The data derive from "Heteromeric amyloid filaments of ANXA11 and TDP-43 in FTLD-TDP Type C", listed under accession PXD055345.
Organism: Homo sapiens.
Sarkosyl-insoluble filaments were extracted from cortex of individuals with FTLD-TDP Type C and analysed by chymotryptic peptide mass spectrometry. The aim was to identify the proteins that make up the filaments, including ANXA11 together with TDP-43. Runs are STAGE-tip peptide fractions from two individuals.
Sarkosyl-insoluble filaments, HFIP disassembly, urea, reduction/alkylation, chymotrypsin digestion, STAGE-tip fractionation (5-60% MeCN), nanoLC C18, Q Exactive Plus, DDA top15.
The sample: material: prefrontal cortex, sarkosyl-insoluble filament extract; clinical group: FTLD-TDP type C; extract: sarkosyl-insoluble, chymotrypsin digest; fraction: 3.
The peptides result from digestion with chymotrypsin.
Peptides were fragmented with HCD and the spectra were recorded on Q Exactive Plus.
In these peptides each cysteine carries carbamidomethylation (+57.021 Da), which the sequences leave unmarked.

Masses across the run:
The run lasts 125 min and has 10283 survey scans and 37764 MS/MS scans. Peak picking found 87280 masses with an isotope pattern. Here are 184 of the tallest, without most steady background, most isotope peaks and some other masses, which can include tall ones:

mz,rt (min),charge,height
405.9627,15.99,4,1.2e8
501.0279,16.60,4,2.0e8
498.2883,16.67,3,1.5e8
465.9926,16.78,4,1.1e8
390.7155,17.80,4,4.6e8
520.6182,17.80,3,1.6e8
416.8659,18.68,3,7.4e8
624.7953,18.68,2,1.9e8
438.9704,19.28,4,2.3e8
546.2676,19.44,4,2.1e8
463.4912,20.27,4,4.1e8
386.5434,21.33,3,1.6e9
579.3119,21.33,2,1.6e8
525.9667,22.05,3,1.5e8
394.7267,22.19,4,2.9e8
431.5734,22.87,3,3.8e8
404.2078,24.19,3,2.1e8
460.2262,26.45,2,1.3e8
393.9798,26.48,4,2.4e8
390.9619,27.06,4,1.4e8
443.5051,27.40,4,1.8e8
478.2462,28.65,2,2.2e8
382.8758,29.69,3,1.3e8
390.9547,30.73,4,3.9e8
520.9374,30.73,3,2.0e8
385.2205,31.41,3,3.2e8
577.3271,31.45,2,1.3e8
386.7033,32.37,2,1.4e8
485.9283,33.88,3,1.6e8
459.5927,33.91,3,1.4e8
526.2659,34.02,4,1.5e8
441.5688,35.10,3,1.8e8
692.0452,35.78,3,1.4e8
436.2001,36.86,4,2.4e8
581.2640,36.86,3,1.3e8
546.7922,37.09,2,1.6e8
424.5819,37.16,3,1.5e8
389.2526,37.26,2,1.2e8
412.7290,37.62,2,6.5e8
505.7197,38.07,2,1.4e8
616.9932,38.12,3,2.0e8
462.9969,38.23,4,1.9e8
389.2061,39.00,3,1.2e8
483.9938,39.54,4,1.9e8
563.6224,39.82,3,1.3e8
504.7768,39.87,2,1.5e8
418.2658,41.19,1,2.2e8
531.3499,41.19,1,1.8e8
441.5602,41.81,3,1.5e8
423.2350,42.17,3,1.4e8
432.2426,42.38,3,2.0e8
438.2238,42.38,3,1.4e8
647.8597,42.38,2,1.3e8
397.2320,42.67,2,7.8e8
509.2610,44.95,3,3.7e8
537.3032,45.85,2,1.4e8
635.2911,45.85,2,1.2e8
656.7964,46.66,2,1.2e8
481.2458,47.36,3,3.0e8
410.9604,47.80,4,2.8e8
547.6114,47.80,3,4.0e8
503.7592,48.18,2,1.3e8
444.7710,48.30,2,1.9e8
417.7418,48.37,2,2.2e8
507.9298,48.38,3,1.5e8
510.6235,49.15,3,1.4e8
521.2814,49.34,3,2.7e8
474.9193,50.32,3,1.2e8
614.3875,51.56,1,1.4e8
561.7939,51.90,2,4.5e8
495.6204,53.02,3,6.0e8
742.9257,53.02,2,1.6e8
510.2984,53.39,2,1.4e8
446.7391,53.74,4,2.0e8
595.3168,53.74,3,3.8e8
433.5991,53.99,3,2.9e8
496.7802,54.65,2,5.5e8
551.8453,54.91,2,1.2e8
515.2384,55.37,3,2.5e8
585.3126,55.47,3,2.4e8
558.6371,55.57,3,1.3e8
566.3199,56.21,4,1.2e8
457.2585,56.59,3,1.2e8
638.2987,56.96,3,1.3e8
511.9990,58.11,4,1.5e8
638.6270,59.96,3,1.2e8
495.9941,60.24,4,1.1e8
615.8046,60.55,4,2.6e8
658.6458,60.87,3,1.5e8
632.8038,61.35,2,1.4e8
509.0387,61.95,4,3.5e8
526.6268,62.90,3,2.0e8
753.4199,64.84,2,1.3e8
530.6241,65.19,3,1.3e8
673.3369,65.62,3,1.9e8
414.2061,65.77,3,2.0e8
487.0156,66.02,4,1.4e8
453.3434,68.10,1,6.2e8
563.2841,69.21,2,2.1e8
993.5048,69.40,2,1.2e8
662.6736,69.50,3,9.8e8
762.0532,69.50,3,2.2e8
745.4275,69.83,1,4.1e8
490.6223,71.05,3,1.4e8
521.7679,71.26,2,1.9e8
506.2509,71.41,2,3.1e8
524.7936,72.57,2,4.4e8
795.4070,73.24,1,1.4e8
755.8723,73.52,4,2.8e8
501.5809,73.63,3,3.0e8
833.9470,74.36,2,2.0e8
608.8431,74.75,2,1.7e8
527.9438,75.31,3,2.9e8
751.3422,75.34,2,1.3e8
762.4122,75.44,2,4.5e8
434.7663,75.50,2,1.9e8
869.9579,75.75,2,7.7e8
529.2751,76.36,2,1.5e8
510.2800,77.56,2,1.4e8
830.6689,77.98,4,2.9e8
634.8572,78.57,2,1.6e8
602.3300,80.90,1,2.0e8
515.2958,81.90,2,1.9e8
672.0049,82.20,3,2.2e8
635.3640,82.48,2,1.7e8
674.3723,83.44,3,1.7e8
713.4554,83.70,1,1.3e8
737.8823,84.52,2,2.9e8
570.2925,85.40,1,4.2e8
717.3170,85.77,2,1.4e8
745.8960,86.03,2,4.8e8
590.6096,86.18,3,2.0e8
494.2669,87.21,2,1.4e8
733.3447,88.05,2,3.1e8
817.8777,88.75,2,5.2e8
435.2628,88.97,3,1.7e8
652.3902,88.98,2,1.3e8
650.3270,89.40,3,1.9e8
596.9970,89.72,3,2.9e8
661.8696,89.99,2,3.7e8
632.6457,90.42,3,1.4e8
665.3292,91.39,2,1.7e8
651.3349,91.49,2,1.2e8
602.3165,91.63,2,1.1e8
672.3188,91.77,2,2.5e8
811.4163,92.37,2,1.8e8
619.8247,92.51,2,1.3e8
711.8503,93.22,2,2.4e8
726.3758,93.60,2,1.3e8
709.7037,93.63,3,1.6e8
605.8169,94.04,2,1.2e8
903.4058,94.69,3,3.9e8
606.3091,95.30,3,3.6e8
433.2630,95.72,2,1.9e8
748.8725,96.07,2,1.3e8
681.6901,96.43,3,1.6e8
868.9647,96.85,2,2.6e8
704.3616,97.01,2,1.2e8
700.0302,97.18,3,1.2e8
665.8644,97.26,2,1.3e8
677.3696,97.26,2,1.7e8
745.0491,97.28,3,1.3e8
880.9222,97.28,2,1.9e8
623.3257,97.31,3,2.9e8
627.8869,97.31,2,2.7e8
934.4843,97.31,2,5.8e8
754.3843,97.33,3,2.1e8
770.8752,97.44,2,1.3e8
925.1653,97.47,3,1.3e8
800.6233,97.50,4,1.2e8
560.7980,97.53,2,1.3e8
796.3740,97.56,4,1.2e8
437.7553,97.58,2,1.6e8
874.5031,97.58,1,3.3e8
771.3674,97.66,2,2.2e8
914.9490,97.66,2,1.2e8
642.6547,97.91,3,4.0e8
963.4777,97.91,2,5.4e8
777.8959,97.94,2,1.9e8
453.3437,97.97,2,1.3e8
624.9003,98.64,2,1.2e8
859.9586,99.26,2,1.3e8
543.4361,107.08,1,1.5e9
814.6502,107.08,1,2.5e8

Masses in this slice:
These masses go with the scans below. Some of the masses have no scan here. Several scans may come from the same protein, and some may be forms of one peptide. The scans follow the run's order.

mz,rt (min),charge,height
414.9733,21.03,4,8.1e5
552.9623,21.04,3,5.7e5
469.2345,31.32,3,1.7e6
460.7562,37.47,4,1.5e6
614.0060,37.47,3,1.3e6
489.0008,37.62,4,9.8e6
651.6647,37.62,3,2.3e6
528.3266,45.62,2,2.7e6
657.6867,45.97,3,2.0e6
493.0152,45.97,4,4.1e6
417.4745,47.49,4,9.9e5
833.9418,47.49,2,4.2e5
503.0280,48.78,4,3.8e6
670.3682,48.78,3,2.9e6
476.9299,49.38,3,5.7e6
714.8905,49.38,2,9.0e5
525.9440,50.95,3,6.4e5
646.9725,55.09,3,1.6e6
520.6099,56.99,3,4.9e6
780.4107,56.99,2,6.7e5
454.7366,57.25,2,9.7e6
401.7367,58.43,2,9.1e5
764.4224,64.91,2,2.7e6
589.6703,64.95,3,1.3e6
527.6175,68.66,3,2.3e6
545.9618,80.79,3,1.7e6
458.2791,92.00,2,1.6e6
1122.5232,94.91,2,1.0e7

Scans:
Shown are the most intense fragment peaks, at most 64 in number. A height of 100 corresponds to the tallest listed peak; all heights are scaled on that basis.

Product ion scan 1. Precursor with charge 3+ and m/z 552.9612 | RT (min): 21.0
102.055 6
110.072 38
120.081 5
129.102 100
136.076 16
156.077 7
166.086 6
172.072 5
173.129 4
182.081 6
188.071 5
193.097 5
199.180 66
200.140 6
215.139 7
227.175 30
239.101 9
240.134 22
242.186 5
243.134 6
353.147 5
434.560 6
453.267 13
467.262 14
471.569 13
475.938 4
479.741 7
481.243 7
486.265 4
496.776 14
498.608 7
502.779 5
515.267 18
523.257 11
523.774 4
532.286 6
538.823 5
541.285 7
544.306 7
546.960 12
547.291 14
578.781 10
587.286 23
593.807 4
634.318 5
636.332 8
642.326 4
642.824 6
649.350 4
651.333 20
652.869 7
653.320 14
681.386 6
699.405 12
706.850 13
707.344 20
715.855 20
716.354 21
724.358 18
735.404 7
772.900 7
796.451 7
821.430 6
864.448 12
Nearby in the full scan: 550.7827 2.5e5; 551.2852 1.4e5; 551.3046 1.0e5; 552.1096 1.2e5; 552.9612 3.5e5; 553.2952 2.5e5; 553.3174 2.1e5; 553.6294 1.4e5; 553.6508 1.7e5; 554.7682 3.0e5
Proposed peptide: LLEKGASPHATAKNGY 99%
Annotated peaks: 102.055 [imm. E] | 110.072 [imm. H] | 136.076 [imm. Y] | 172.072 [int NG] | 182.081 [y(1)] | 199.180 [a(2)] | 200.140 [int AK] | 215.139 [int LE-CO] | 227.175 [b(2)] | 239.101 [y(2)] | 243.134 [int LE] | 353.147 [y(3)] | 434.560 [y(13)^3] | 467.262 [b(9)^2] | 479.741 [y(9)^2] | 481.243 [y(4)] | 502.779 [b(10)^2] | 515.267 [y(15)^3] | 523.257 [y(10)^2] | 544.306 [b(11)-H2O^2] | 546.960 [prec-H2O^3] | 547.291 [prec-NH3^3] | 578.781 [y(12)-NH3^2] | 587.286 [y(12)^2] | 642.326 [y(13)-H2O^2] | 642.824 [y(13)-NH3^2] | 651.333 [y(13)^2] | 652.869 [b(13)^2] | 653.320 [y(6)] | 681.386 [b(7)-H2O] | 699.405 [b(7)] | 706.850 [y(14)-H2O^2] | 707.344 [y(7)-NH3] | 715.855 [y(14)^2] | 716.354 [y(14)^2 isotope] | 724.358 [y(7)] | 796.451 [b(8)]

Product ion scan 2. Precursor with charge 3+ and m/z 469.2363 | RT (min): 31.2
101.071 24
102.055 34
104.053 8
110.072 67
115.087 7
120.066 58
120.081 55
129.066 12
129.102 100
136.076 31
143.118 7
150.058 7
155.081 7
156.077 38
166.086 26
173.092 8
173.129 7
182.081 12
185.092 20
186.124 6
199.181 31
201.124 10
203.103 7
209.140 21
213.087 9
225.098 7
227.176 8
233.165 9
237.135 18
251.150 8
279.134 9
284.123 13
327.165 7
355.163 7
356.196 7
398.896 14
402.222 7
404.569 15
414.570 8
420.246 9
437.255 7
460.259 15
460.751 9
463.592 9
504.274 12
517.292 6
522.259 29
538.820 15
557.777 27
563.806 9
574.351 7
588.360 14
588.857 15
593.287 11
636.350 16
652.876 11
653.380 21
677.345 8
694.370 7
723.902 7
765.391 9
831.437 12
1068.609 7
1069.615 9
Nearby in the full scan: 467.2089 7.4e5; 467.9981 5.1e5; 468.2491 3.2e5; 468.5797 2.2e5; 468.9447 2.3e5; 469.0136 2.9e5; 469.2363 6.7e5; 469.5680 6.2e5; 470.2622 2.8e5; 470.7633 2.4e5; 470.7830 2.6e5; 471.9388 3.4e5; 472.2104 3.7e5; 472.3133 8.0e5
Proposed peptide: LLQHMAHPDAATT 99%
Annotated peaks: 101.071 [imm. Q] | 102.055 [y(1)-H2O] | 104.053 [imm. M] | 110.072 [imm. H] | 120.066 [y(1)] | 199.181 [a(2)] | 203.103 [y(2)-H2O] | 227.176 [b(2)] | 284.123 [int PDA] | 355.163 [int PDAA] | 522.259 [b(9)^2] | 557.777 [b(10)^2] | 677.345 [b(6)-NH3] | 694.370 [b(6)] | 831.437 [b(7)]

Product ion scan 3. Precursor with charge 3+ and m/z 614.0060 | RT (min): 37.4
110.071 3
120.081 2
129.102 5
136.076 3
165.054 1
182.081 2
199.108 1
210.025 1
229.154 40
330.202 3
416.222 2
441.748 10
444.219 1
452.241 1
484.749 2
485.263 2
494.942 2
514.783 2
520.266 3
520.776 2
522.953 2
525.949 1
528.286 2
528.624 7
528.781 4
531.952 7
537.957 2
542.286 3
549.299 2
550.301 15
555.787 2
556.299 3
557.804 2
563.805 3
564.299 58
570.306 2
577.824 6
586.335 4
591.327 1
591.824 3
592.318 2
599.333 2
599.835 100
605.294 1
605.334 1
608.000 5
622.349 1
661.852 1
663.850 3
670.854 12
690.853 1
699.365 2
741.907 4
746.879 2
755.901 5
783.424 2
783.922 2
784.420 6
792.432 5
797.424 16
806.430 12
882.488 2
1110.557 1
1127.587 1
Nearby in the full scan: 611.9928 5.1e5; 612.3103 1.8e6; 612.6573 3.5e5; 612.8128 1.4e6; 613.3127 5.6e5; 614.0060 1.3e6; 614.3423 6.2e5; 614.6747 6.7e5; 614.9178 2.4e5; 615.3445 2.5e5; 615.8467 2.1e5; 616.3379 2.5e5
Proposed peptide: LQRRAAADSAGKN[+0.9840]GLTPL 85%
Annotated peaks: 229.154 [y(2)] | 330.202 [y(3)] | 441.748 [b(8)^2] | 485.263 [b(9)^2] | 549.299 [b(11)^2] | 608.000 [prec-H2O^3] | 661.852 [b(13)-H2O^2] | 670.854 [b(13)^2] | 690.853 [b(14)-NH3^2] | 699.365 [b(14)^2] | 755.901 [b(15)^2] | 783.424 [y(8)-NH3] | 797.424 [b(16)-H2O^2] | 806.430 [b(16)^2] | 882.488 [b(8)]

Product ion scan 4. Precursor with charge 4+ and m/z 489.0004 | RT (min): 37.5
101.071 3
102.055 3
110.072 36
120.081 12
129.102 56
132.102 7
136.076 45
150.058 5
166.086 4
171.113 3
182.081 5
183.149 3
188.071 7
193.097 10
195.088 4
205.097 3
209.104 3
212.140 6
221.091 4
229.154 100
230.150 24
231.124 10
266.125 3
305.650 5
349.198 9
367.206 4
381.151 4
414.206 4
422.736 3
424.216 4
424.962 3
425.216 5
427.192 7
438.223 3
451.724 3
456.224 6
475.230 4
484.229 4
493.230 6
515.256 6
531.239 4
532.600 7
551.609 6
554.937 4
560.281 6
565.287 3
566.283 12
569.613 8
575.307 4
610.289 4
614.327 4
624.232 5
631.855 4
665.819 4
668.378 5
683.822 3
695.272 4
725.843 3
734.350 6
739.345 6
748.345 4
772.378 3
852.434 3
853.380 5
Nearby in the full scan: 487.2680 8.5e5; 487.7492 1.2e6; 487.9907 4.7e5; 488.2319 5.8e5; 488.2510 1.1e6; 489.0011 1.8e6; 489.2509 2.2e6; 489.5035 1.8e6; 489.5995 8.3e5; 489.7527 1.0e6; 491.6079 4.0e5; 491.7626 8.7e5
Proposed peptide: TKHGADQDAHTKLGYTPL 90%
Annotated peaks: 101.071 [imm. Q] | 110.072 [imm. H] | 132.102 [y(1)] | 136.076 [imm. Y] | 171.113 [int LG] | 193.097 [int GY-CO] | 195.088 [int HG] | 209.104 [int AH] | 212.140 [b(2)-H2O] | 221.091 [int GY] | 229.154 [y(2)] | 230.150 [b(2)] | 266.125 [int HGA] | 305.650 [b(6)^2] | 349.198 [b(3)-H2O] | 367.206 [b(3)] | 381.151 [int HGAD] | 427.192 [b(8)^2] | 531.239 [b(10)^2] | 610.289 [b(6)] | 853.380 [b(8)]

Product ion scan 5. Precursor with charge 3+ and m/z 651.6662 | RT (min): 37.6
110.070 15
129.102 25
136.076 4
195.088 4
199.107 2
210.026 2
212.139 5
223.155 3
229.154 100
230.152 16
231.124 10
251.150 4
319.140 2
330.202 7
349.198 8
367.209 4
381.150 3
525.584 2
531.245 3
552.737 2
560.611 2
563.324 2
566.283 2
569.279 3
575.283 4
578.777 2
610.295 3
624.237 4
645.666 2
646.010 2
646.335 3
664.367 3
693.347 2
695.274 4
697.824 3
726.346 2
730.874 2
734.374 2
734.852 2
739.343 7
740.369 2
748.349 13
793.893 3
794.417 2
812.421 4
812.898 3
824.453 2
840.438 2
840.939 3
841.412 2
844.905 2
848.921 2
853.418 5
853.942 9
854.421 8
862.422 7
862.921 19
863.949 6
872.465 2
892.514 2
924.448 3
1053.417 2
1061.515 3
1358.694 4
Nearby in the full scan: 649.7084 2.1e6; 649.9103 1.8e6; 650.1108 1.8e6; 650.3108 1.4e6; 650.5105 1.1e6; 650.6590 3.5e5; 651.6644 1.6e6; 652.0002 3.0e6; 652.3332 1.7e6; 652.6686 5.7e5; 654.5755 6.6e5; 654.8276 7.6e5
Same neutral mass as scan 4, at another charge and at about the same time. Shared peaks include scan 4's b(2), b(3), b(6), b(10)^2 and y(2).
Proposed peptide: TKHGADQDAHTKLGYTPL 90%
Annotated peaks: 110.070 [imm. H] | 136.076 [imm. Y] | 195.088 [int HG] | 199.107 [int TP] | 212.139 [b(2)-H2O] | 229.154 [y(2)] | 230.152 [b(2)] | 330.202 [y(3)] | 349.198 [b(3)-H2O] | 367.209 [b(3)] | 381.150 [int HGAD] | 531.245 [b(10)^2] | 575.283 [y(16)^3] | 610.295 [b(6)] | 645.666 [prec-H2O^3] | 693.347 [b(13)-H2O^2] | 793.893 [y(15)^2] | 853.418 [y(16)-H2O^2] | 862.422 [y(16)^2] | 862.921 [b(16)^2] | 892.514 [y(8)]

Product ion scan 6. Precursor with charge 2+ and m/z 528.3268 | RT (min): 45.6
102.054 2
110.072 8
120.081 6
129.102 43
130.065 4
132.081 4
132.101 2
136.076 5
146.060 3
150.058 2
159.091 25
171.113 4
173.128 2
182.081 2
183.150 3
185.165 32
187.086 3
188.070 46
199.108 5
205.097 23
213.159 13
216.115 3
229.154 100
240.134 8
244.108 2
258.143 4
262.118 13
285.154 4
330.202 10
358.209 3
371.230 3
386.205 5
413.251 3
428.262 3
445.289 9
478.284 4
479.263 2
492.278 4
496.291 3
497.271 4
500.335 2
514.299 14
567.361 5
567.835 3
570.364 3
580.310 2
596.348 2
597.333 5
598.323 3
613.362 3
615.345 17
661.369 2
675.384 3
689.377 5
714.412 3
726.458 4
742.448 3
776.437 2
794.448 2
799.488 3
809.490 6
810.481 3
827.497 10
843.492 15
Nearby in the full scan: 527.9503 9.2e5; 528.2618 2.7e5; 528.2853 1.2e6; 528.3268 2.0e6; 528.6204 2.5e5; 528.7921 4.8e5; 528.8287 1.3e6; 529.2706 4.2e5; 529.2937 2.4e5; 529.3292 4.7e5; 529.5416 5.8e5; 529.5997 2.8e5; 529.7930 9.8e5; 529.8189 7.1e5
Proposed peptide: IVTKQGVTPL 99%
Annotated peaks: 132.101 [y(1)] | 185.165 [a(2)] | 213.159 [b(2)] | 229.154 [y(2)] | 240.134 [int GVT-H2O] | 258.143 [int GVT] | 285.154 [int QGV] | 330.202 [y(3)] | 358.209 [int TKQ] | 386.205 [int QGVT] | 413.251 [int KQGV] | 570.364 [b(5)] | 742.448 [y(7)] | 809.490 [b(8)-H2O] | 827.497 [b(8)] | 843.492 [y(8)]

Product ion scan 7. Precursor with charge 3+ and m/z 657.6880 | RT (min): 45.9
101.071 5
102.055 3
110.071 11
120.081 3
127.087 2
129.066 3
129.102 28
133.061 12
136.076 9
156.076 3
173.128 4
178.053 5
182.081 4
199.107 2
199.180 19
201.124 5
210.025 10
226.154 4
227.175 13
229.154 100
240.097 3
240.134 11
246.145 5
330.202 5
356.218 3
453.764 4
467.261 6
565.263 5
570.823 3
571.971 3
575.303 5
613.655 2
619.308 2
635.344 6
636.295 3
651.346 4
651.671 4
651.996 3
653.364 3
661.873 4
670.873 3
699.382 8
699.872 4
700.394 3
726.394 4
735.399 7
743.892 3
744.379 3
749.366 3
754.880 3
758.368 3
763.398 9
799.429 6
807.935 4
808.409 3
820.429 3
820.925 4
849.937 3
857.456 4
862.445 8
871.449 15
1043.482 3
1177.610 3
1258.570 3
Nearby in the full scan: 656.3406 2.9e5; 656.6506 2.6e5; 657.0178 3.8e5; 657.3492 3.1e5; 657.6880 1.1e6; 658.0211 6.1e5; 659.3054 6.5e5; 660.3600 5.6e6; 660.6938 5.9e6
Proposed peptide: LLEKGASPHATAKN[+0.9840]GYTPL at M+2 75%; else LLEKGASPHATAKNGYTPL at M+3 10%
The 1 Da shift has two readings: isotope or deamidation.
Annotated peaks (first sequence): 101.071 [int GA-CO] | 102.055 [imm. E] | 110.071 [imm. H] | 129.066 [int GA] | 136.076 [imm. Y] | 199.107 [int TP] | 199.180 [a(2)] | 227.175 [b(2)] | 229.154 [y(2)] | 330.202 [y(3)] | 356.218 [b(3)] | 467.261 [b(9)^2] | 651.346 [prec-NH3^3] | 820.429 [b(16)^2] | 820.925 [b(16)^2 isotope]

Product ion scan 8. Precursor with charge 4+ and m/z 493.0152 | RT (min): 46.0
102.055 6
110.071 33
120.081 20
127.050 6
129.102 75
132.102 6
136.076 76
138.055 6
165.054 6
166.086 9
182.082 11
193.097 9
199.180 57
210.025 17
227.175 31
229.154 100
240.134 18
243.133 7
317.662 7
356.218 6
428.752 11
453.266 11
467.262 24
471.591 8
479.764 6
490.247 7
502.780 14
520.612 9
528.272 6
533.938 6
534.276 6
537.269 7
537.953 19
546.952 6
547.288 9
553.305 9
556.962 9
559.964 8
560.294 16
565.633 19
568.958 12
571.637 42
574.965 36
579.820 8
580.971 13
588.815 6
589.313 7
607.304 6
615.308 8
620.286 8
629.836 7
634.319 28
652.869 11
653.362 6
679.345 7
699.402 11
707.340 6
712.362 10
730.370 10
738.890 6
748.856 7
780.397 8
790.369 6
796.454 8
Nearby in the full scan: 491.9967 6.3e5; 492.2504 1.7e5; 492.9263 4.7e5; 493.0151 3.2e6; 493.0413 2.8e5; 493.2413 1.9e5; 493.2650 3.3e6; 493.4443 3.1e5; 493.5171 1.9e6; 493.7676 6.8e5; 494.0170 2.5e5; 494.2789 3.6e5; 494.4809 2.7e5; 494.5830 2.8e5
Compared with scan 1, the neutral mass is about 312.17 Da heavier. Shared peaks include scan 1's b(2), b(7), b(8), b(9)^2, b(10)^2 and b(13)^2. Shifted by that mass, divided by the ion's charge: that scan's y(10)^2 to 679.345 (y(13)^2 here).
Proposed peptide: LLEKGASPHATAKN[+0.9840]GYTPL 80%
Annotated peaks: 102.055 [imm. E] | 110.071 [imm. H] | 132.102 [y(1)] | 136.076 [imm. Y] | 199.180 [a(2)] | 227.175 [b(2)] | 229.154 [y(2)] | 243.133 [int LE] | 356.218 [b(3)] | 467.262 [b(9)^2] | 502.780 [b(10)^2] | 547.288 [b(16)^3] | 553.305 [b(11)^2] | 579.820 [b(12)-H2O^2] | 580.971 [b(17)^3] | 588.815 [b(12)^2] | 589.313 [b(12)^2 isotope] | 652.869 [b(13)^2] | 679.345 [y(13)^2] | 699.402 [b(7)] | 738.890 [b(15)^2] | 796.454 [b(8)]

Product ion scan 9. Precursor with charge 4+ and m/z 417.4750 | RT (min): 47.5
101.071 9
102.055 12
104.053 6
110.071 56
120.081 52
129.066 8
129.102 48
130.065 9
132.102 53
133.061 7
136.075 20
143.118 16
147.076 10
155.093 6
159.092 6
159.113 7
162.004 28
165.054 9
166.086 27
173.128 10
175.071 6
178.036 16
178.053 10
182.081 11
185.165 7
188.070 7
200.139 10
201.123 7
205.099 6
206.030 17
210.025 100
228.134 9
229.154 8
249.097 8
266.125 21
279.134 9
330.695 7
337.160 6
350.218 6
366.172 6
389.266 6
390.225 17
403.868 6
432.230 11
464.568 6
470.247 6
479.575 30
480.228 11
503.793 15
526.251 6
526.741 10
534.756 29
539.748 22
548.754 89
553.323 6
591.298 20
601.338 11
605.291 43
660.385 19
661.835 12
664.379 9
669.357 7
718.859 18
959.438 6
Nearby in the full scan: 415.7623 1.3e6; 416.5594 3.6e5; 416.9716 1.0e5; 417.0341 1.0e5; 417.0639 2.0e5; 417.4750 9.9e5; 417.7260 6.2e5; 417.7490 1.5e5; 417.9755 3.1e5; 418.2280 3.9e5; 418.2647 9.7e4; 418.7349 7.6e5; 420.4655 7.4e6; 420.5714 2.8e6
Proposed peptide: HQAAQQGHTHIINVL 99%
Annotated peaks: 101.071 [imm. Q] | 110.071 [imm. H] | 132.102 [y(1)] | 249.097 [b(2)-NH3] | 266.125 [b(2)] | 337.160 [b(3)] | 366.172 [b(10)^3] | 403.868 [b(11)^3] | 479.575 [b(13)^3] | 480.228 [b(9)^2] | 539.748 [b(10)-H2O^2] | 548.754 [b(10)^2] | 605.291 [b(11)^2] | 661.835 [b(12)^2] | 718.859 [b(13)^2] | 959.438 [b(9)]

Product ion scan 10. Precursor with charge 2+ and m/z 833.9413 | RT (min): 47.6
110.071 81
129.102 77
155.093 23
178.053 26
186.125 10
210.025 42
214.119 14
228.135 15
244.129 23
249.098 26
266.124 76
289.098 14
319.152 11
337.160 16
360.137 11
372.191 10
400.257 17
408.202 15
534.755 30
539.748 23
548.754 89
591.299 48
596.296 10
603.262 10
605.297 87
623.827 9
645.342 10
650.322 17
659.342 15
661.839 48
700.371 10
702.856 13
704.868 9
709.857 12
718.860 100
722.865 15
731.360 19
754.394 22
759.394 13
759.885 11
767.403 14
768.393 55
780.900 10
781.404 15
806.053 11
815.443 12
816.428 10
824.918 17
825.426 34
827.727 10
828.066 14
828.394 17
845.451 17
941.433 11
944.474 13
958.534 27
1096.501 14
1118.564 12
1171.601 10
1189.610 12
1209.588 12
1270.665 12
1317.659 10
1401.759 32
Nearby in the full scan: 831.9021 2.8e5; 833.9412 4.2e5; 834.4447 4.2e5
The same neutral mass as scan 9, at another charge and at about the same time. Recurring here: that scan's b(2), b(3), b(10)^2, b(11)^2, b(12)^2 and b(13)^2.
Proposed peptide: HQAAQQGHTHIINVL 99%
Annotated peaks: 110.071 [imm. H] | 186.125 [int NV-CO] | 214.119 [int NV] | 228.135 [int IN] | 249.098 [b(2)-NH3] | 266.124 [b(2)] | 319.152 [b(3)-H2O] | 337.160 [b(3)] | 408.202 [b(4)] | 539.748 [b(10)-H2O^2] | 548.754 [b(10)^2] | 596.296 [b(11)-H2O^2] | 605.297 [b(11)^2] | 661.839 [b(12)^2] | 709.857 [b(13)-H2O^2] | 718.860 [b(13)^2] | 759.394 [b(14)-H2O^2] | 759.885 [b(14)-NH3^2] | 768.393 [b(14)^2] | 825.426 [prec-NH3^2] | 941.433 [b(9)-H2O] | 1096.501 [b(10)] | 1209.588 [b(11)] | 1401.759 [y(13)]

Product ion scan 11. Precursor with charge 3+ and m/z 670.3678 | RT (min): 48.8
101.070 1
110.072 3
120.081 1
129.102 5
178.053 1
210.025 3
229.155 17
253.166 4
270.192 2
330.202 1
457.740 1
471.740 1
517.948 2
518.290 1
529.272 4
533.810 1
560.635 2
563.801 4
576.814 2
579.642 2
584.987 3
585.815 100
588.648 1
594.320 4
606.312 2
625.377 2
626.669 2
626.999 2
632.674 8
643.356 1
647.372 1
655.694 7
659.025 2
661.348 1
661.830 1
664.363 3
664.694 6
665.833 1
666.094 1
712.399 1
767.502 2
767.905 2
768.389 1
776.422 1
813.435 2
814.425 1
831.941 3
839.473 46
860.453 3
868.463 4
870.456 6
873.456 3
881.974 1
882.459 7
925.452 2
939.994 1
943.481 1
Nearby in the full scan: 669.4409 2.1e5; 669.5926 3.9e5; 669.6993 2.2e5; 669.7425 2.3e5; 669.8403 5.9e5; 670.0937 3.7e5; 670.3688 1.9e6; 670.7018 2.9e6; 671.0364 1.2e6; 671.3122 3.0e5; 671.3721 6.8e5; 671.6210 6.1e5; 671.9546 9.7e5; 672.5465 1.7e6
Proposed peptide: LRNGALVDARAREEQTPL 99%
Annotated peaks: 101.070 [imm. Q] | 229.155 [y(2)] | 253.166 [b(2)-NH3] | 270.192 [b(2)] | 330.202 [y(3)] | 533.810 [b(10)^2] | 576.814 [y(10)-H2O^2] | 585.815 [y(10)^2] | 625.377 [b(6)] | 632.674 [y(17)^3] | 647.372 [b(12)^2] | 664.363 [prec-H2O^3] | 664.694 [prec-NH3^3] | 767.905 [b(14)-NH3^2] | 776.422 [b(14)^2] | 813.435 [y(15)^2] | 831.941 [b(15)-NH3^2] | 839.473 [b(8)] | 870.456 [y(16)^2] | 881.974 [b(16)-H2O^2] | 882.459 [b(16)-NH3^2] | 939.994 [y(17)-NH3^2] | 943.481 [y(8)]

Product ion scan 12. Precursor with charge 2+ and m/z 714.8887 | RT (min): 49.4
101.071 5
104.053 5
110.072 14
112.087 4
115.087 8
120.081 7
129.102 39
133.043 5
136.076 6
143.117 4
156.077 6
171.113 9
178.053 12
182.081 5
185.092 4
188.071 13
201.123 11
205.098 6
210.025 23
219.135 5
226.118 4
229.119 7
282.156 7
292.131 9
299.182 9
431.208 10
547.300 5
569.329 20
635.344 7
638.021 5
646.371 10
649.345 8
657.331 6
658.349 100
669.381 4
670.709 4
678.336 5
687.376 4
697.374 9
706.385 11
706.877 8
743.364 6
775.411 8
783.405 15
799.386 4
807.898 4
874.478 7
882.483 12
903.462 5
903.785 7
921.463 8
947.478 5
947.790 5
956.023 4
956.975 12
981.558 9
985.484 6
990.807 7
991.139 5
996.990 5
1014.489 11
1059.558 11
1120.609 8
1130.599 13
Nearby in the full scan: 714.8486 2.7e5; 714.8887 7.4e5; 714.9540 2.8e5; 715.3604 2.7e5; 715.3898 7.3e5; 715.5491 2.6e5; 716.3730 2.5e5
Proposed peptide: AARAGQVEVVRCL 99%
Annotated peaks: 101.071 [imm. Q] | 112.087 [imm. R-NH3] | 115.087 [a(2)] | 133.043 [imm. C(cam)] | 282.156 [b(3)-NH3] | 292.131 [y(2)] | 299.182 [b(3)] | 431.208 [y(3)-NH3] | 547.300 [y(4)] | 569.329 [b(11)^2] | 635.344 [y(11)-NH3^2] | 646.371 [y(5)] | 649.345 [b(12)^2] | 706.385 [prec-NH3^2] | 775.411 [y(6)] | 783.405 [b(8)] | 874.478 [y(7)] | 882.483 [b(9)] | 981.558 [b(10)] | 1059.558 [y(9)] | 1120.609 [b(11)-NH3] | 1130.599 [y(10)]

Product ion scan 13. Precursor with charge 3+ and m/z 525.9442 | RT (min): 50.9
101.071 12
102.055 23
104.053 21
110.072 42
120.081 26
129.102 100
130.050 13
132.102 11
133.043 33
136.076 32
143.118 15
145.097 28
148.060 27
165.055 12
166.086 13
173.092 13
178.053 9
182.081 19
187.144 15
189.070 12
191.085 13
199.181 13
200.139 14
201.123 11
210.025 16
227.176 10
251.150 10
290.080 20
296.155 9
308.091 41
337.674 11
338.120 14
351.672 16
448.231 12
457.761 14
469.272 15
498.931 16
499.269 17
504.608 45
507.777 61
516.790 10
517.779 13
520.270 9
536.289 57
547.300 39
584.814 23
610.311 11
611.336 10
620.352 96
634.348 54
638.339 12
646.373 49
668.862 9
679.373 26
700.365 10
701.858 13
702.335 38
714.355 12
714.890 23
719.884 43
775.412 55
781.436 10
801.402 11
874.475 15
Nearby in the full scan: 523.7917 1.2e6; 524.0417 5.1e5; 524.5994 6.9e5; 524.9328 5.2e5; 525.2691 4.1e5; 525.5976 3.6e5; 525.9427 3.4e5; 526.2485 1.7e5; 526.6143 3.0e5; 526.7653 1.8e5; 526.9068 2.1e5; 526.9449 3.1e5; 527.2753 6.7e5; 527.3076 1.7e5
Relative to scan 12, this peptide measures about 147.05 Da heavier. The peaks in common include that scan's y(4), y(5), y(6) and y(7).
Proposed peptide: M[+15.9949]AARAGQVEVVRCL 90%
Annotated peaks: 101.071 [imm. Q] | 102.055 [imm. E] | 104.053 [imm. M] | 132.102 [y(1)] | 133.043 [imm. C(cam)] | 191.085 [a(2)] | 351.672 [b(7)^2] | 448.231 [y(3)] | 504.608 [prec-CH4SO^3] | 520.270 [prec-NH3^3] | 547.300 [y(4)] | 638.339 [b(7)-CH4SO] | 646.373 [y(5)] | 679.373 [y(12)^2] | 702.335 [b(7)] | 714.355 [b(13)-NH3^2] | 714.890 [y(13)^2] | 775.412 [y(6)] | 801.402 [b(8)] | 874.475 [y(7)]

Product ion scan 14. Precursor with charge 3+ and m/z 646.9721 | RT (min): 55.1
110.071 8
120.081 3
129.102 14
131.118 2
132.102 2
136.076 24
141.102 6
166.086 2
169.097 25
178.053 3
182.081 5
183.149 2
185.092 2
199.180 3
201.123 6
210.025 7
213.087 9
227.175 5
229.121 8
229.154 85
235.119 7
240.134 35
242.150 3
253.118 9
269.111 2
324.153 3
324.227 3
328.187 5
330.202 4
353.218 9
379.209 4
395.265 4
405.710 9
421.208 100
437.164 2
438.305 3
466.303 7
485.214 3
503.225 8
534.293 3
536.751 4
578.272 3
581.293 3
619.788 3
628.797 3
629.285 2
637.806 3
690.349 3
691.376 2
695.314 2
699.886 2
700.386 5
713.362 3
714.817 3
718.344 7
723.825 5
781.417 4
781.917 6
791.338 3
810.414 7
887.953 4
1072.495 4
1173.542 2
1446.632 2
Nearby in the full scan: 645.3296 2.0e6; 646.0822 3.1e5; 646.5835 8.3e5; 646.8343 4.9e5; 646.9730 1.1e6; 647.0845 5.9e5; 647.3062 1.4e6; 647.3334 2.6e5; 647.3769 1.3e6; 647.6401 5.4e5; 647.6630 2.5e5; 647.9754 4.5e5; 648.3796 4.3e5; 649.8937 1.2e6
Proposed peptide: LQHMAHPDAATTN[+0.9840]GYTPL 98%
Annotated peaks: 110.071 [imm. H] | 132.102 [y(1)] | 136.076 [imm. Y] | 229.154 [y(2)] | 242.150 [b(2)] | 330.202 [y(3)] | 379.209 [b(3)] | 437.164 [int TN[+0.9840]GY] | 536.751 [b(10)^2] | 578.272 [b(11)-H2O^2] | 628.797 [b(12)-H2O^2] | 629.285 [b(12)-NH3^2] | 637.806 [b(12)^2] | 690.349 [a(6)] | 695.314 [b(13)^2] | 714.817 [b(14)-H2O^2] | 718.344 [b(6)] | 723.825 [b(14)^2] | 1072.495 [b(10)] | 1173.542 [b(11)] | 1446.632 [b(14)]

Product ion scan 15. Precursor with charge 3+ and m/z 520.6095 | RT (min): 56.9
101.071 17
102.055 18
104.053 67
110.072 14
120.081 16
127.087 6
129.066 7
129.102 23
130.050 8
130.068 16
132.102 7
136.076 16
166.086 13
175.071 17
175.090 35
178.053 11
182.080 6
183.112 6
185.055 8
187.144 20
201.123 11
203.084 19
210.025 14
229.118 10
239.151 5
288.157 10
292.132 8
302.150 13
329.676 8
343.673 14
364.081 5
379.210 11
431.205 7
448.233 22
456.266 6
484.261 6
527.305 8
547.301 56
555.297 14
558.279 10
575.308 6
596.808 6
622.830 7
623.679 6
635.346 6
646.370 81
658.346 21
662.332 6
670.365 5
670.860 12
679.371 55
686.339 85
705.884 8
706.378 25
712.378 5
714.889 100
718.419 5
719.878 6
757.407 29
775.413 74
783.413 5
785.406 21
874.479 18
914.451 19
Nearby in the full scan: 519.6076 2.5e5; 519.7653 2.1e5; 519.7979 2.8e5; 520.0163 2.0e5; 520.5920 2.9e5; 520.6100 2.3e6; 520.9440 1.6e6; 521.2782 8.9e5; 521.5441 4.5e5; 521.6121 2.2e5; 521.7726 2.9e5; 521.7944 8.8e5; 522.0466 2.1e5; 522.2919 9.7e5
Relative to scan 13, this peptide measures about 16.00 Da lighter. Recurring here: scan 13's y(1), y(3), y(4), y(5), y(6), y(7), y(12)^2 and y(13)^2. Shifted by that mass, divided by the ion's charge: scan 13's b(7) to 686.339, b(7)^2 to 343.673, b(8) to 785.406.
Proposed peptide: MAARAGQVEVVRCL 99%
Annotated peaks: 101.071 [imm. Q] | 102.055 [imm. E] | 104.053 [imm. M] | 129.066 [int AG] | 132.102 [y(1)] | 175.090 [a(2)] | 201.123 [int VE-CO] | 203.084 [b(2)] | 229.118 [int VE] | 292.132 [y(2)] | 343.673 [b(7)^2] | 431.205 [y(3)-NH3] | 448.233 [y(3)] | 547.301 [y(4)] | 558.279 [b(6)] | 635.346 [y(11)-NH3^2] | 646.370 [y(5)] | 658.346 [a(7)] | 670.365 [y(12)-H2O^2] | 670.860 [y(12)-NH3^2] | 679.371 [y(12)^2] | 686.339 [b(7)] | 705.884 [y(13)-H2O^2] | 706.378 [y(13)-NH3^2] | 714.889 [y(13)^2] | 757.407 [y(6)-H2O] | 775.413 [y(6)] | 785.406 [b(8)] | 874.479 [y(7)] | 914.451 [b(9)]

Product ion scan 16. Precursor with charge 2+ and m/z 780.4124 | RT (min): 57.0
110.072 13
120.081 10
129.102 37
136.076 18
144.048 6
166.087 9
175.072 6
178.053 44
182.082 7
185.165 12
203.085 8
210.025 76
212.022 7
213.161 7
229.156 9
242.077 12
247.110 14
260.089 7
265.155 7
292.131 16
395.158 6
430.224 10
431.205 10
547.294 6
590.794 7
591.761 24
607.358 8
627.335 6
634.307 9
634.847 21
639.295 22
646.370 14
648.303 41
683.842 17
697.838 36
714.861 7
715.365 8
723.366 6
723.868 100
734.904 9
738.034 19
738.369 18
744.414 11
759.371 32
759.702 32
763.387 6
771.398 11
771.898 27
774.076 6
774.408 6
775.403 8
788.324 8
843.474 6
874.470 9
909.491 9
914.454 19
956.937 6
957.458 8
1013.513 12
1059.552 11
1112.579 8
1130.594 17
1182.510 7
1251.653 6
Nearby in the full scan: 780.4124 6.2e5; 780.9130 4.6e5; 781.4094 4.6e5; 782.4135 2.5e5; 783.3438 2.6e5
Same neutral mass as scan 15, at another charge and at about the same time. Shared peaks include scan 15's b(2), b(9), y(2), y(4), y(5), y(6) and y(7).
Proposed peptide: MAARAGQVEVVRCL 99%
Annotated peaks: 203.085 [b(2)] | 292.131 [y(2)] | 430.224 [b(4)] | 431.205 [y(3)-NH3] | 547.294 [y(4)] | 634.847 [b(12)^2] | 646.370 [y(5)] | 714.861 [b(13)^2] | 715.365 [b(13)^2 isotope] | 771.398 [prec-H2O^2] | 771.898 [prec-NH3^2] | 775.403 [y(6)] | 874.470 [y(7)] | 914.454 [b(9)] | 1013.513 [b(10)] | 1059.552 [y(9)] | 1112.579 [b(11)] | 1130.594 [y(10)] | 1251.653 [b(12)-NH3]

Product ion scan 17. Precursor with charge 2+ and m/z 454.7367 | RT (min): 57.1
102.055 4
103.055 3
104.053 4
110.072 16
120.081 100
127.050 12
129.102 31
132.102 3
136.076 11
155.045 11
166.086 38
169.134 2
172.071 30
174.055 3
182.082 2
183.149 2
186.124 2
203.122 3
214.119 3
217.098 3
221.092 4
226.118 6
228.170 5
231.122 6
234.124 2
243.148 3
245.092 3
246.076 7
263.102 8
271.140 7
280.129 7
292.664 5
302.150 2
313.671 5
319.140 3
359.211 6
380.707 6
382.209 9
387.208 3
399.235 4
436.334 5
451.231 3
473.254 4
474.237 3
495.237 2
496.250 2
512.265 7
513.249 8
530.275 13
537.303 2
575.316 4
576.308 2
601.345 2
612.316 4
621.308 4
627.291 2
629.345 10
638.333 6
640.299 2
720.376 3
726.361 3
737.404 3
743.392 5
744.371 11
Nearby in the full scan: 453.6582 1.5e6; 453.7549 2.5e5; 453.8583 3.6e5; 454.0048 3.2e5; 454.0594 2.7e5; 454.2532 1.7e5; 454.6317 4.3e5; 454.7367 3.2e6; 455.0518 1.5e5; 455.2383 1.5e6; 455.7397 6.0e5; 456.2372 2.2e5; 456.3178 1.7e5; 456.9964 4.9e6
Proposed peptide: GNVKMVNF 99%
Annotated peaks: 104.053 [imm. M] | 120.081 [imm. F] | 155.045 [b(2)-NH3] | 166.086 [y(1)] | 172.071 [b(2)] | 186.124 [int NV-CO] | 214.119 [int NV] | 228.170 [int VK] | 243.148 [a(3)] | 263.102 [y(2)-NH3] | 271.140 [b(3)] | 280.129 [y(2)] | 359.211 [int VKM] | 382.209 [b(4)-NH3] | 399.235 [b(4)] | 473.254 [int NVKM] | 512.265 [b(5)-H2O] | 513.249 [b(5)-NH3] | 530.275 [b(5)] | 601.345 [a(6)] | 612.316 [b(6)-NH3] | 621.308 [y(5)-NH3] | 629.345 [b(6)] | 638.333 [y(5)] | 720.376 [y(6)-NH3] | 726.361 [b(7)-NH3] | 737.404 [y(6)] | 743.392 [b(7)]

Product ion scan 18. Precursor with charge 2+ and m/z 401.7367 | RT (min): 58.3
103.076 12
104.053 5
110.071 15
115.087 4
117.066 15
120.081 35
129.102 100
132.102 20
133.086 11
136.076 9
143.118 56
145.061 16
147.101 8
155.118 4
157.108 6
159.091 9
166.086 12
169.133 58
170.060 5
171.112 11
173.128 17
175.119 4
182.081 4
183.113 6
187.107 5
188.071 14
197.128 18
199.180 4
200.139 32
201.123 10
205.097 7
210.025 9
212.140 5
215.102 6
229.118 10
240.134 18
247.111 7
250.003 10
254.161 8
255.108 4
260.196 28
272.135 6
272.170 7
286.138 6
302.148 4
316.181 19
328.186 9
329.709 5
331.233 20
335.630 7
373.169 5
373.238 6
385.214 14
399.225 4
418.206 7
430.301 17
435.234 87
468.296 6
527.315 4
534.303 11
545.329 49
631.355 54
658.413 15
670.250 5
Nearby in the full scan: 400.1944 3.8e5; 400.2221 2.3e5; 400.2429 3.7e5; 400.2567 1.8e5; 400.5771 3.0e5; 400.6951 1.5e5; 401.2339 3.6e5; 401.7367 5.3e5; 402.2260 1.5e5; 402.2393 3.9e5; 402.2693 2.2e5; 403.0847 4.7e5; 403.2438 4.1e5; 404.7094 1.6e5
Proposed peptide: GSLDVAKL 99%
Annotated peaks: 117.066 [a(2)] | 132.102 [y(1)] | 145.061 [b(2)] | 240.134 [b(3)-H2O] | 260.196 [y(2)] | 286.138 [int DVA] | 328.186 [int LDV] | 329.709 [y(6)^2] | 331.233 [y(3)] | 373.169 [b(4)] | 399.225 [int LDVA] | 430.301 [y(4)] | 527.315 [y(5)-H2O] | 545.329 [y(5)] | 658.413 [y(6)]

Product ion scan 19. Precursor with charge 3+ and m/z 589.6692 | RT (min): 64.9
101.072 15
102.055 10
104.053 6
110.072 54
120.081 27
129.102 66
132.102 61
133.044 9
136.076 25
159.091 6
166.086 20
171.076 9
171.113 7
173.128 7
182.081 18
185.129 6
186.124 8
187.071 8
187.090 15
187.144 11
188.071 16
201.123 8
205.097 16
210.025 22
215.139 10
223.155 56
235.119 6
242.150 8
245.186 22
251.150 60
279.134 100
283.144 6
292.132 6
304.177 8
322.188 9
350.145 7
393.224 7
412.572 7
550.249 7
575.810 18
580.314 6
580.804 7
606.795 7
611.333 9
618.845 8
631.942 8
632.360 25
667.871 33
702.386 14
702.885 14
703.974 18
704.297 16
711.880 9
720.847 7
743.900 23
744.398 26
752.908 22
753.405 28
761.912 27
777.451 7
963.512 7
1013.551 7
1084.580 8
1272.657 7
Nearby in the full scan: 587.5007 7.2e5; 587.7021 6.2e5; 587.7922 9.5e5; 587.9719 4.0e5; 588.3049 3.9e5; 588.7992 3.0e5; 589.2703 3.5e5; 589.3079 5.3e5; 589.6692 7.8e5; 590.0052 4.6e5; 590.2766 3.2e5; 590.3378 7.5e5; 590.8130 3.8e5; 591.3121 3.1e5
Proposed peptide: HIAAKKNQMQIASTLL 99%
Annotated peaks: 101.072 [imm. Q] | 104.053 [imm. M] | 110.072 [imm. H] | 132.102 [y(1)] | 185.129 [int IA] | 187.144 [int TL-CO] | 215.139 [int TL] | 223.155 [a(2)] | 242.150 [int QI] | 245.186 [y(2)] | 251.150 [b(2)] | 304.177 [b(3)-H2O] | 322.188 [b(3)] | 393.224 [b(4)] | 575.810 [b(10)^2] | 667.871 [b(12)^2] | 702.386 [b(13)-H2O^2] | 702.885 [b(13)-H2O^2 isotope] | 752.908 [b(14)-H2O^2] | 753.405 [b(14)-NH3^2] | 761.912 [b(14)^2]

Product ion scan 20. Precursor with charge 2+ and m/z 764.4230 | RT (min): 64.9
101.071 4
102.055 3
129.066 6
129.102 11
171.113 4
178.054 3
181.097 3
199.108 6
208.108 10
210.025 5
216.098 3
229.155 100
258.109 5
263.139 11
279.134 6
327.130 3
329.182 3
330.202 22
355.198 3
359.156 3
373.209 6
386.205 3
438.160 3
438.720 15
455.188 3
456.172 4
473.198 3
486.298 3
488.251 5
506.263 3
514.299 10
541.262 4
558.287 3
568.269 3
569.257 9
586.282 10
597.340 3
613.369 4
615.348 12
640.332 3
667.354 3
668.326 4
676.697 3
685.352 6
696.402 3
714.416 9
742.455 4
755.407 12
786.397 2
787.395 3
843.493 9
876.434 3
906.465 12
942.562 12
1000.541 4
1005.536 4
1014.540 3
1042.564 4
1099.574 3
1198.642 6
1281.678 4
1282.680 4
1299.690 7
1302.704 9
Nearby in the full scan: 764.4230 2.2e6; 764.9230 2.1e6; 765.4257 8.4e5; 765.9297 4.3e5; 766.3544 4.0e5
Compared with scan 6, the neutral mass is about 472.19 Da heavier. Recurring here: that scan's y(2), y(3) and y(8). Shifted by that mass: that scan's b(2) to 685.352 (b(7) here), b(8) to 1299.690 (b(13) here).
Proposed peptide: GAETNIVTKQGVTPL 99%
Annotated peaks: 101.071 [a(2)] | 102.055 [imm. E] | 129.066 [b(2)] | 171.113 [int TP-CO] | 181.097 [int TP-H2O] | 199.108 [int TP] | 216.098 [int TN] | 229.155 [y(2)] | 258.109 [b(3)] | 329.182 [int TNI] | 330.202 [y(3)] | 355.198 [int GVTP] | 359.156 [b(4)] | 386.205 [int QGVT] | 455.188 [b(5)-H2O] | 456.172 [b(5)-NH3] | 473.198 [b(5)] | 558.287 [a(6)] | 568.269 [b(6)-H2O] | 569.257 [b(6)-NH3] | 586.282 [b(6)] | 668.326 [b(7)-NH3] | 685.352 [b(7)] | 786.397 [b(8)] | 843.493 [y(8)] | 942.562 [y(9)] | 1099.574 [b(11)] | 1198.642 [b(12)] | 1281.678 [b(13)-H2O] | 1282.680 [b(13)-H2O isotope] | 1299.690 [b(13)]

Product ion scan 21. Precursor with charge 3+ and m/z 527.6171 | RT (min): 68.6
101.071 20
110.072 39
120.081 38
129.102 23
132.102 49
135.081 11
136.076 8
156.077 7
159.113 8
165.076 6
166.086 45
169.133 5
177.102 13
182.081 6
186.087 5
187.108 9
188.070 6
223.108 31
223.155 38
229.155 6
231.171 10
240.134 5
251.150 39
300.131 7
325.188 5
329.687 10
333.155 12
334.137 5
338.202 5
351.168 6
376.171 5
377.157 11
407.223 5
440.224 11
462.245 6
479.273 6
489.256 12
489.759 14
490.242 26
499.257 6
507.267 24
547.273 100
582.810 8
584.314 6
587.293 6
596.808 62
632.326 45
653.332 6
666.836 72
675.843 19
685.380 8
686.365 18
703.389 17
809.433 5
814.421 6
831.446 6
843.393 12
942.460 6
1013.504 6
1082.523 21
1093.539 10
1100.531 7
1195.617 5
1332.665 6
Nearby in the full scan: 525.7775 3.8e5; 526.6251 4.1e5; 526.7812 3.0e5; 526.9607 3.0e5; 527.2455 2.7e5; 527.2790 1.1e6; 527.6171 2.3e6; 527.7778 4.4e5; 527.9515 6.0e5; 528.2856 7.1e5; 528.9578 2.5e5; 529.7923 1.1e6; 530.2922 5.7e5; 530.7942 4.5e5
Proposed peptide: HISAREGQVDVASVL 99%
Annotated peaks: 101.071 [imm. Q] | 110.072 [imm. H] | 132.102 [y(1)] | 159.113 [int SV-CO] | 186.087 [int GQ] | 187.108 [int SV] | 223.155 [a(2)] | 231.171 [y(2)] | 251.150 [b(2)] | 440.224 [b(8)^2] | 489.759 [b(9)^2] | 547.273 [b(10)^2] | 596.808 [b(11)^2] | 632.326 [b(12)^2] | 666.836 [b(13)-H2O^2] | 675.843 [b(13)^2] | 1093.539 [b(10)] | 1332.665 [b(13)-H2O]

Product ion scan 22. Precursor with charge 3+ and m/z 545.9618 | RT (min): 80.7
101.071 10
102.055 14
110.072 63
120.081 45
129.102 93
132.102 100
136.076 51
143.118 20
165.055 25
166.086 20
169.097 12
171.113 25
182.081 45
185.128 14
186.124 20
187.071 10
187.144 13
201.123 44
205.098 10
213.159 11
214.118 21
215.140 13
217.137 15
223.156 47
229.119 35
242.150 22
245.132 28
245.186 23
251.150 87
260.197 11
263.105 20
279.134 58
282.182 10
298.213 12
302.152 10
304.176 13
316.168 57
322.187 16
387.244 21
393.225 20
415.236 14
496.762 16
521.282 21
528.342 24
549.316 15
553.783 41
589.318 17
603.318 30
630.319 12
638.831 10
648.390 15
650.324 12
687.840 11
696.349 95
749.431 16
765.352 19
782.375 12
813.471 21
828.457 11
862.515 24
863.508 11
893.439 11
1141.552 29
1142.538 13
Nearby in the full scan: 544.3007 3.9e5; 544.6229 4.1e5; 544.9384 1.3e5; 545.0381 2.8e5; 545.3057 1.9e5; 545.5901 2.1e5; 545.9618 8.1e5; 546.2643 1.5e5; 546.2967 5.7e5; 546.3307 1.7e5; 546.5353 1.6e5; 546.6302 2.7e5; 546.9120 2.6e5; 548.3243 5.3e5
Proposed peptide: HLAAQEDKVNVADIL 99%
Annotated peaks: 101.071 [imm. Q] | 102.055 [imm. E] | 110.072 [imm. H] | 132.102 [y(1)] | 223.156 [a(2)] | 245.186 [y(2)] | 251.150 [b(2)] | 304.176 [b(3)-H2O] | 322.187 [b(3)] | 393.225 [b(4)] | 496.762 [b(9)^2] | 521.282 [b(5)] | 553.783 [b(10)^2] | 603.318 [b(11)^2] | 630.319 [b(12)-NH3^2] | 638.831 [b(12)^2] | 650.324 [b(6)] | 687.840 [b(13)-NH3^2] | 696.349 [b(13)^2] | 765.352 [b(7)]

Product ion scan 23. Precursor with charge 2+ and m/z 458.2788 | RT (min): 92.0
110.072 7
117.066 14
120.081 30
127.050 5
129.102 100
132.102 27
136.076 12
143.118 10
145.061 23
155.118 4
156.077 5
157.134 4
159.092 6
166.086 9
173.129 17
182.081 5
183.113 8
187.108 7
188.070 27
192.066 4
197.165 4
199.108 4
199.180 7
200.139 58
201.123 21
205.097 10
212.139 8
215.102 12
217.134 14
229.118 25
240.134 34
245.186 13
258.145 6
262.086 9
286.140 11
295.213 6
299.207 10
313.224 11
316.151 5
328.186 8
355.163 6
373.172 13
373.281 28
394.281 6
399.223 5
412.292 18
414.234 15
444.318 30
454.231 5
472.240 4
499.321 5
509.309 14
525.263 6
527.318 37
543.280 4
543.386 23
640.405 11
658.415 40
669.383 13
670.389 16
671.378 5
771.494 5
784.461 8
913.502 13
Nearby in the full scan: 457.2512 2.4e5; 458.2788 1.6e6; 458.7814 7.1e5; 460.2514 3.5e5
Relative to scan 18, the neutral mass is about 113.08 Da heavier. Shared peaks include that scan's b(2), b(4) and y(1). Moved by the same mass: that scan's y(2) to 373.281 (y(3) here), y(3) to 444.318 (y(4) here), y(4) to 543.386 (y(5) here), y(5) to 658.415 (y(6) here), y(6) to 771.494 (y(7) here).
Proposed peptide: GSLDVAKLL 99%
Annotated peaks: 117.066 [a(2)] | 127.050 [b(2)-H2O] | 132.102 [y(1)] | 145.061 [b(2)] | 240.134 [b(3)-H2O] | 245.186 [y(2)] | 258.145 [b(3)] | 286.140 [int DVA] | 299.207 [int VAK] | 313.224 [int AKL] | 316.151 [int SLD] | 328.186 [int LDV] | 355.163 [b(4)-H2O] | 373.172 [b(4)] | 373.281 [y(3)] | 399.223 [int LDVA] | 412.292 [int VAKL] | 414.234 [int DVAK] | 444.318 [y(4)] | 454.231 [b(5)-H2O] | 472.240 [b(5)] | 525.263 [b(6)-H2O] | 543.280 [b(6)] | 543.386 [y(5)] | 640.405 [y(6)-H2O] | 658.415 [y(6)] | 671.378 [b(7)] | 771.494 [y(7)] | 784.461 [b(8)]

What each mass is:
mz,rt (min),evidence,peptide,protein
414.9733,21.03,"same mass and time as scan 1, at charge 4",LLEKGASPHATAKNGY,ANK2
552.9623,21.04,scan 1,LLEKGASPHATAKNGY,ANK2
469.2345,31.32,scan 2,LLQHMAHPDAATT,ANK2
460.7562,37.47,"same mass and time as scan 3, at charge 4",LQRRAAADSAGKN[+0.9840]GLTPL,ANK2
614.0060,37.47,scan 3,LQRRAAADSAGKN[+0.9840]GLTPL,ANK2
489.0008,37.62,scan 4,TKHGADQDAHTKLGYTPL,ANK2
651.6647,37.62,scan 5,TKHGADQDAHTKLGYTPL,ANK2
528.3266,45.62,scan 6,IVTKQGVTPL,ANK2
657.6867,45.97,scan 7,LLEKGASPHATAKN[+0.9840]GYTPL at M+2 (uncertain),ANK2
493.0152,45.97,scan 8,LLEKGASPHATAKN[+0.9840]GYTPL (uncertain),"ANK2, if the peptide is right"
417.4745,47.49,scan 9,HQAAQQGHTHIINVL,ANK2 (or a close relative)
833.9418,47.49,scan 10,HQAAQQGHTHIINVL,ANK2 (or a close relative)
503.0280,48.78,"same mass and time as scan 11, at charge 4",LRNGALVDARAREEQTPL,ANK2
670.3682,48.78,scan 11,LRNGALVDARAREEQTPL,ANK2
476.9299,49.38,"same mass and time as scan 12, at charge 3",AARAGQVEVVRCL,ANK2
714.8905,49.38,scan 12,AARAGQVEVVRCL,ANK2
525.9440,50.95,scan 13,M[+15.9949]AARAGQVEVVRCL,ANK2
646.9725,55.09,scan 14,LQHMAHPDAATTN[+0.9840]GYTPL,ANK2
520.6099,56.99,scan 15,MAARAGQVEVVRCL,ANK2
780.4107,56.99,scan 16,MAARAGQVEVVRCL,ANK2
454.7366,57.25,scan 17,GNVKMVNF,ANK2
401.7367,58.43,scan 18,GSLDVAKL,ANK2
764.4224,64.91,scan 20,GAETNIVTKQGVTPL,ANK2
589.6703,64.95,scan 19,HIAAKKNQMQIASTLL,ANK2
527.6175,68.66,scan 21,HISAREGQVDVASVL,ANK2
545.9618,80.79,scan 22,HLAAQEDKVNVADIL,ANK2
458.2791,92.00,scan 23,GSLDVAKLL,ANK2
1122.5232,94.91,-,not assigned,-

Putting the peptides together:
- Scans 1, 2, 3, 4, 5, 6, 7, 9, 10, 11, 12, 13, 14, 15, 16, 17, 18, 19, 20, 21, 22 and 23: 18 peptides of Ankyrin-2 (ANK2, Q01484). These scans cover residues 470-501, 516-549, 574-600, 615-649, 652-666, 700-732, 739-746 and 766-780 of its 3957 residues. 1 of the peptides could also come from a close relative. Scan 8 may belong here too.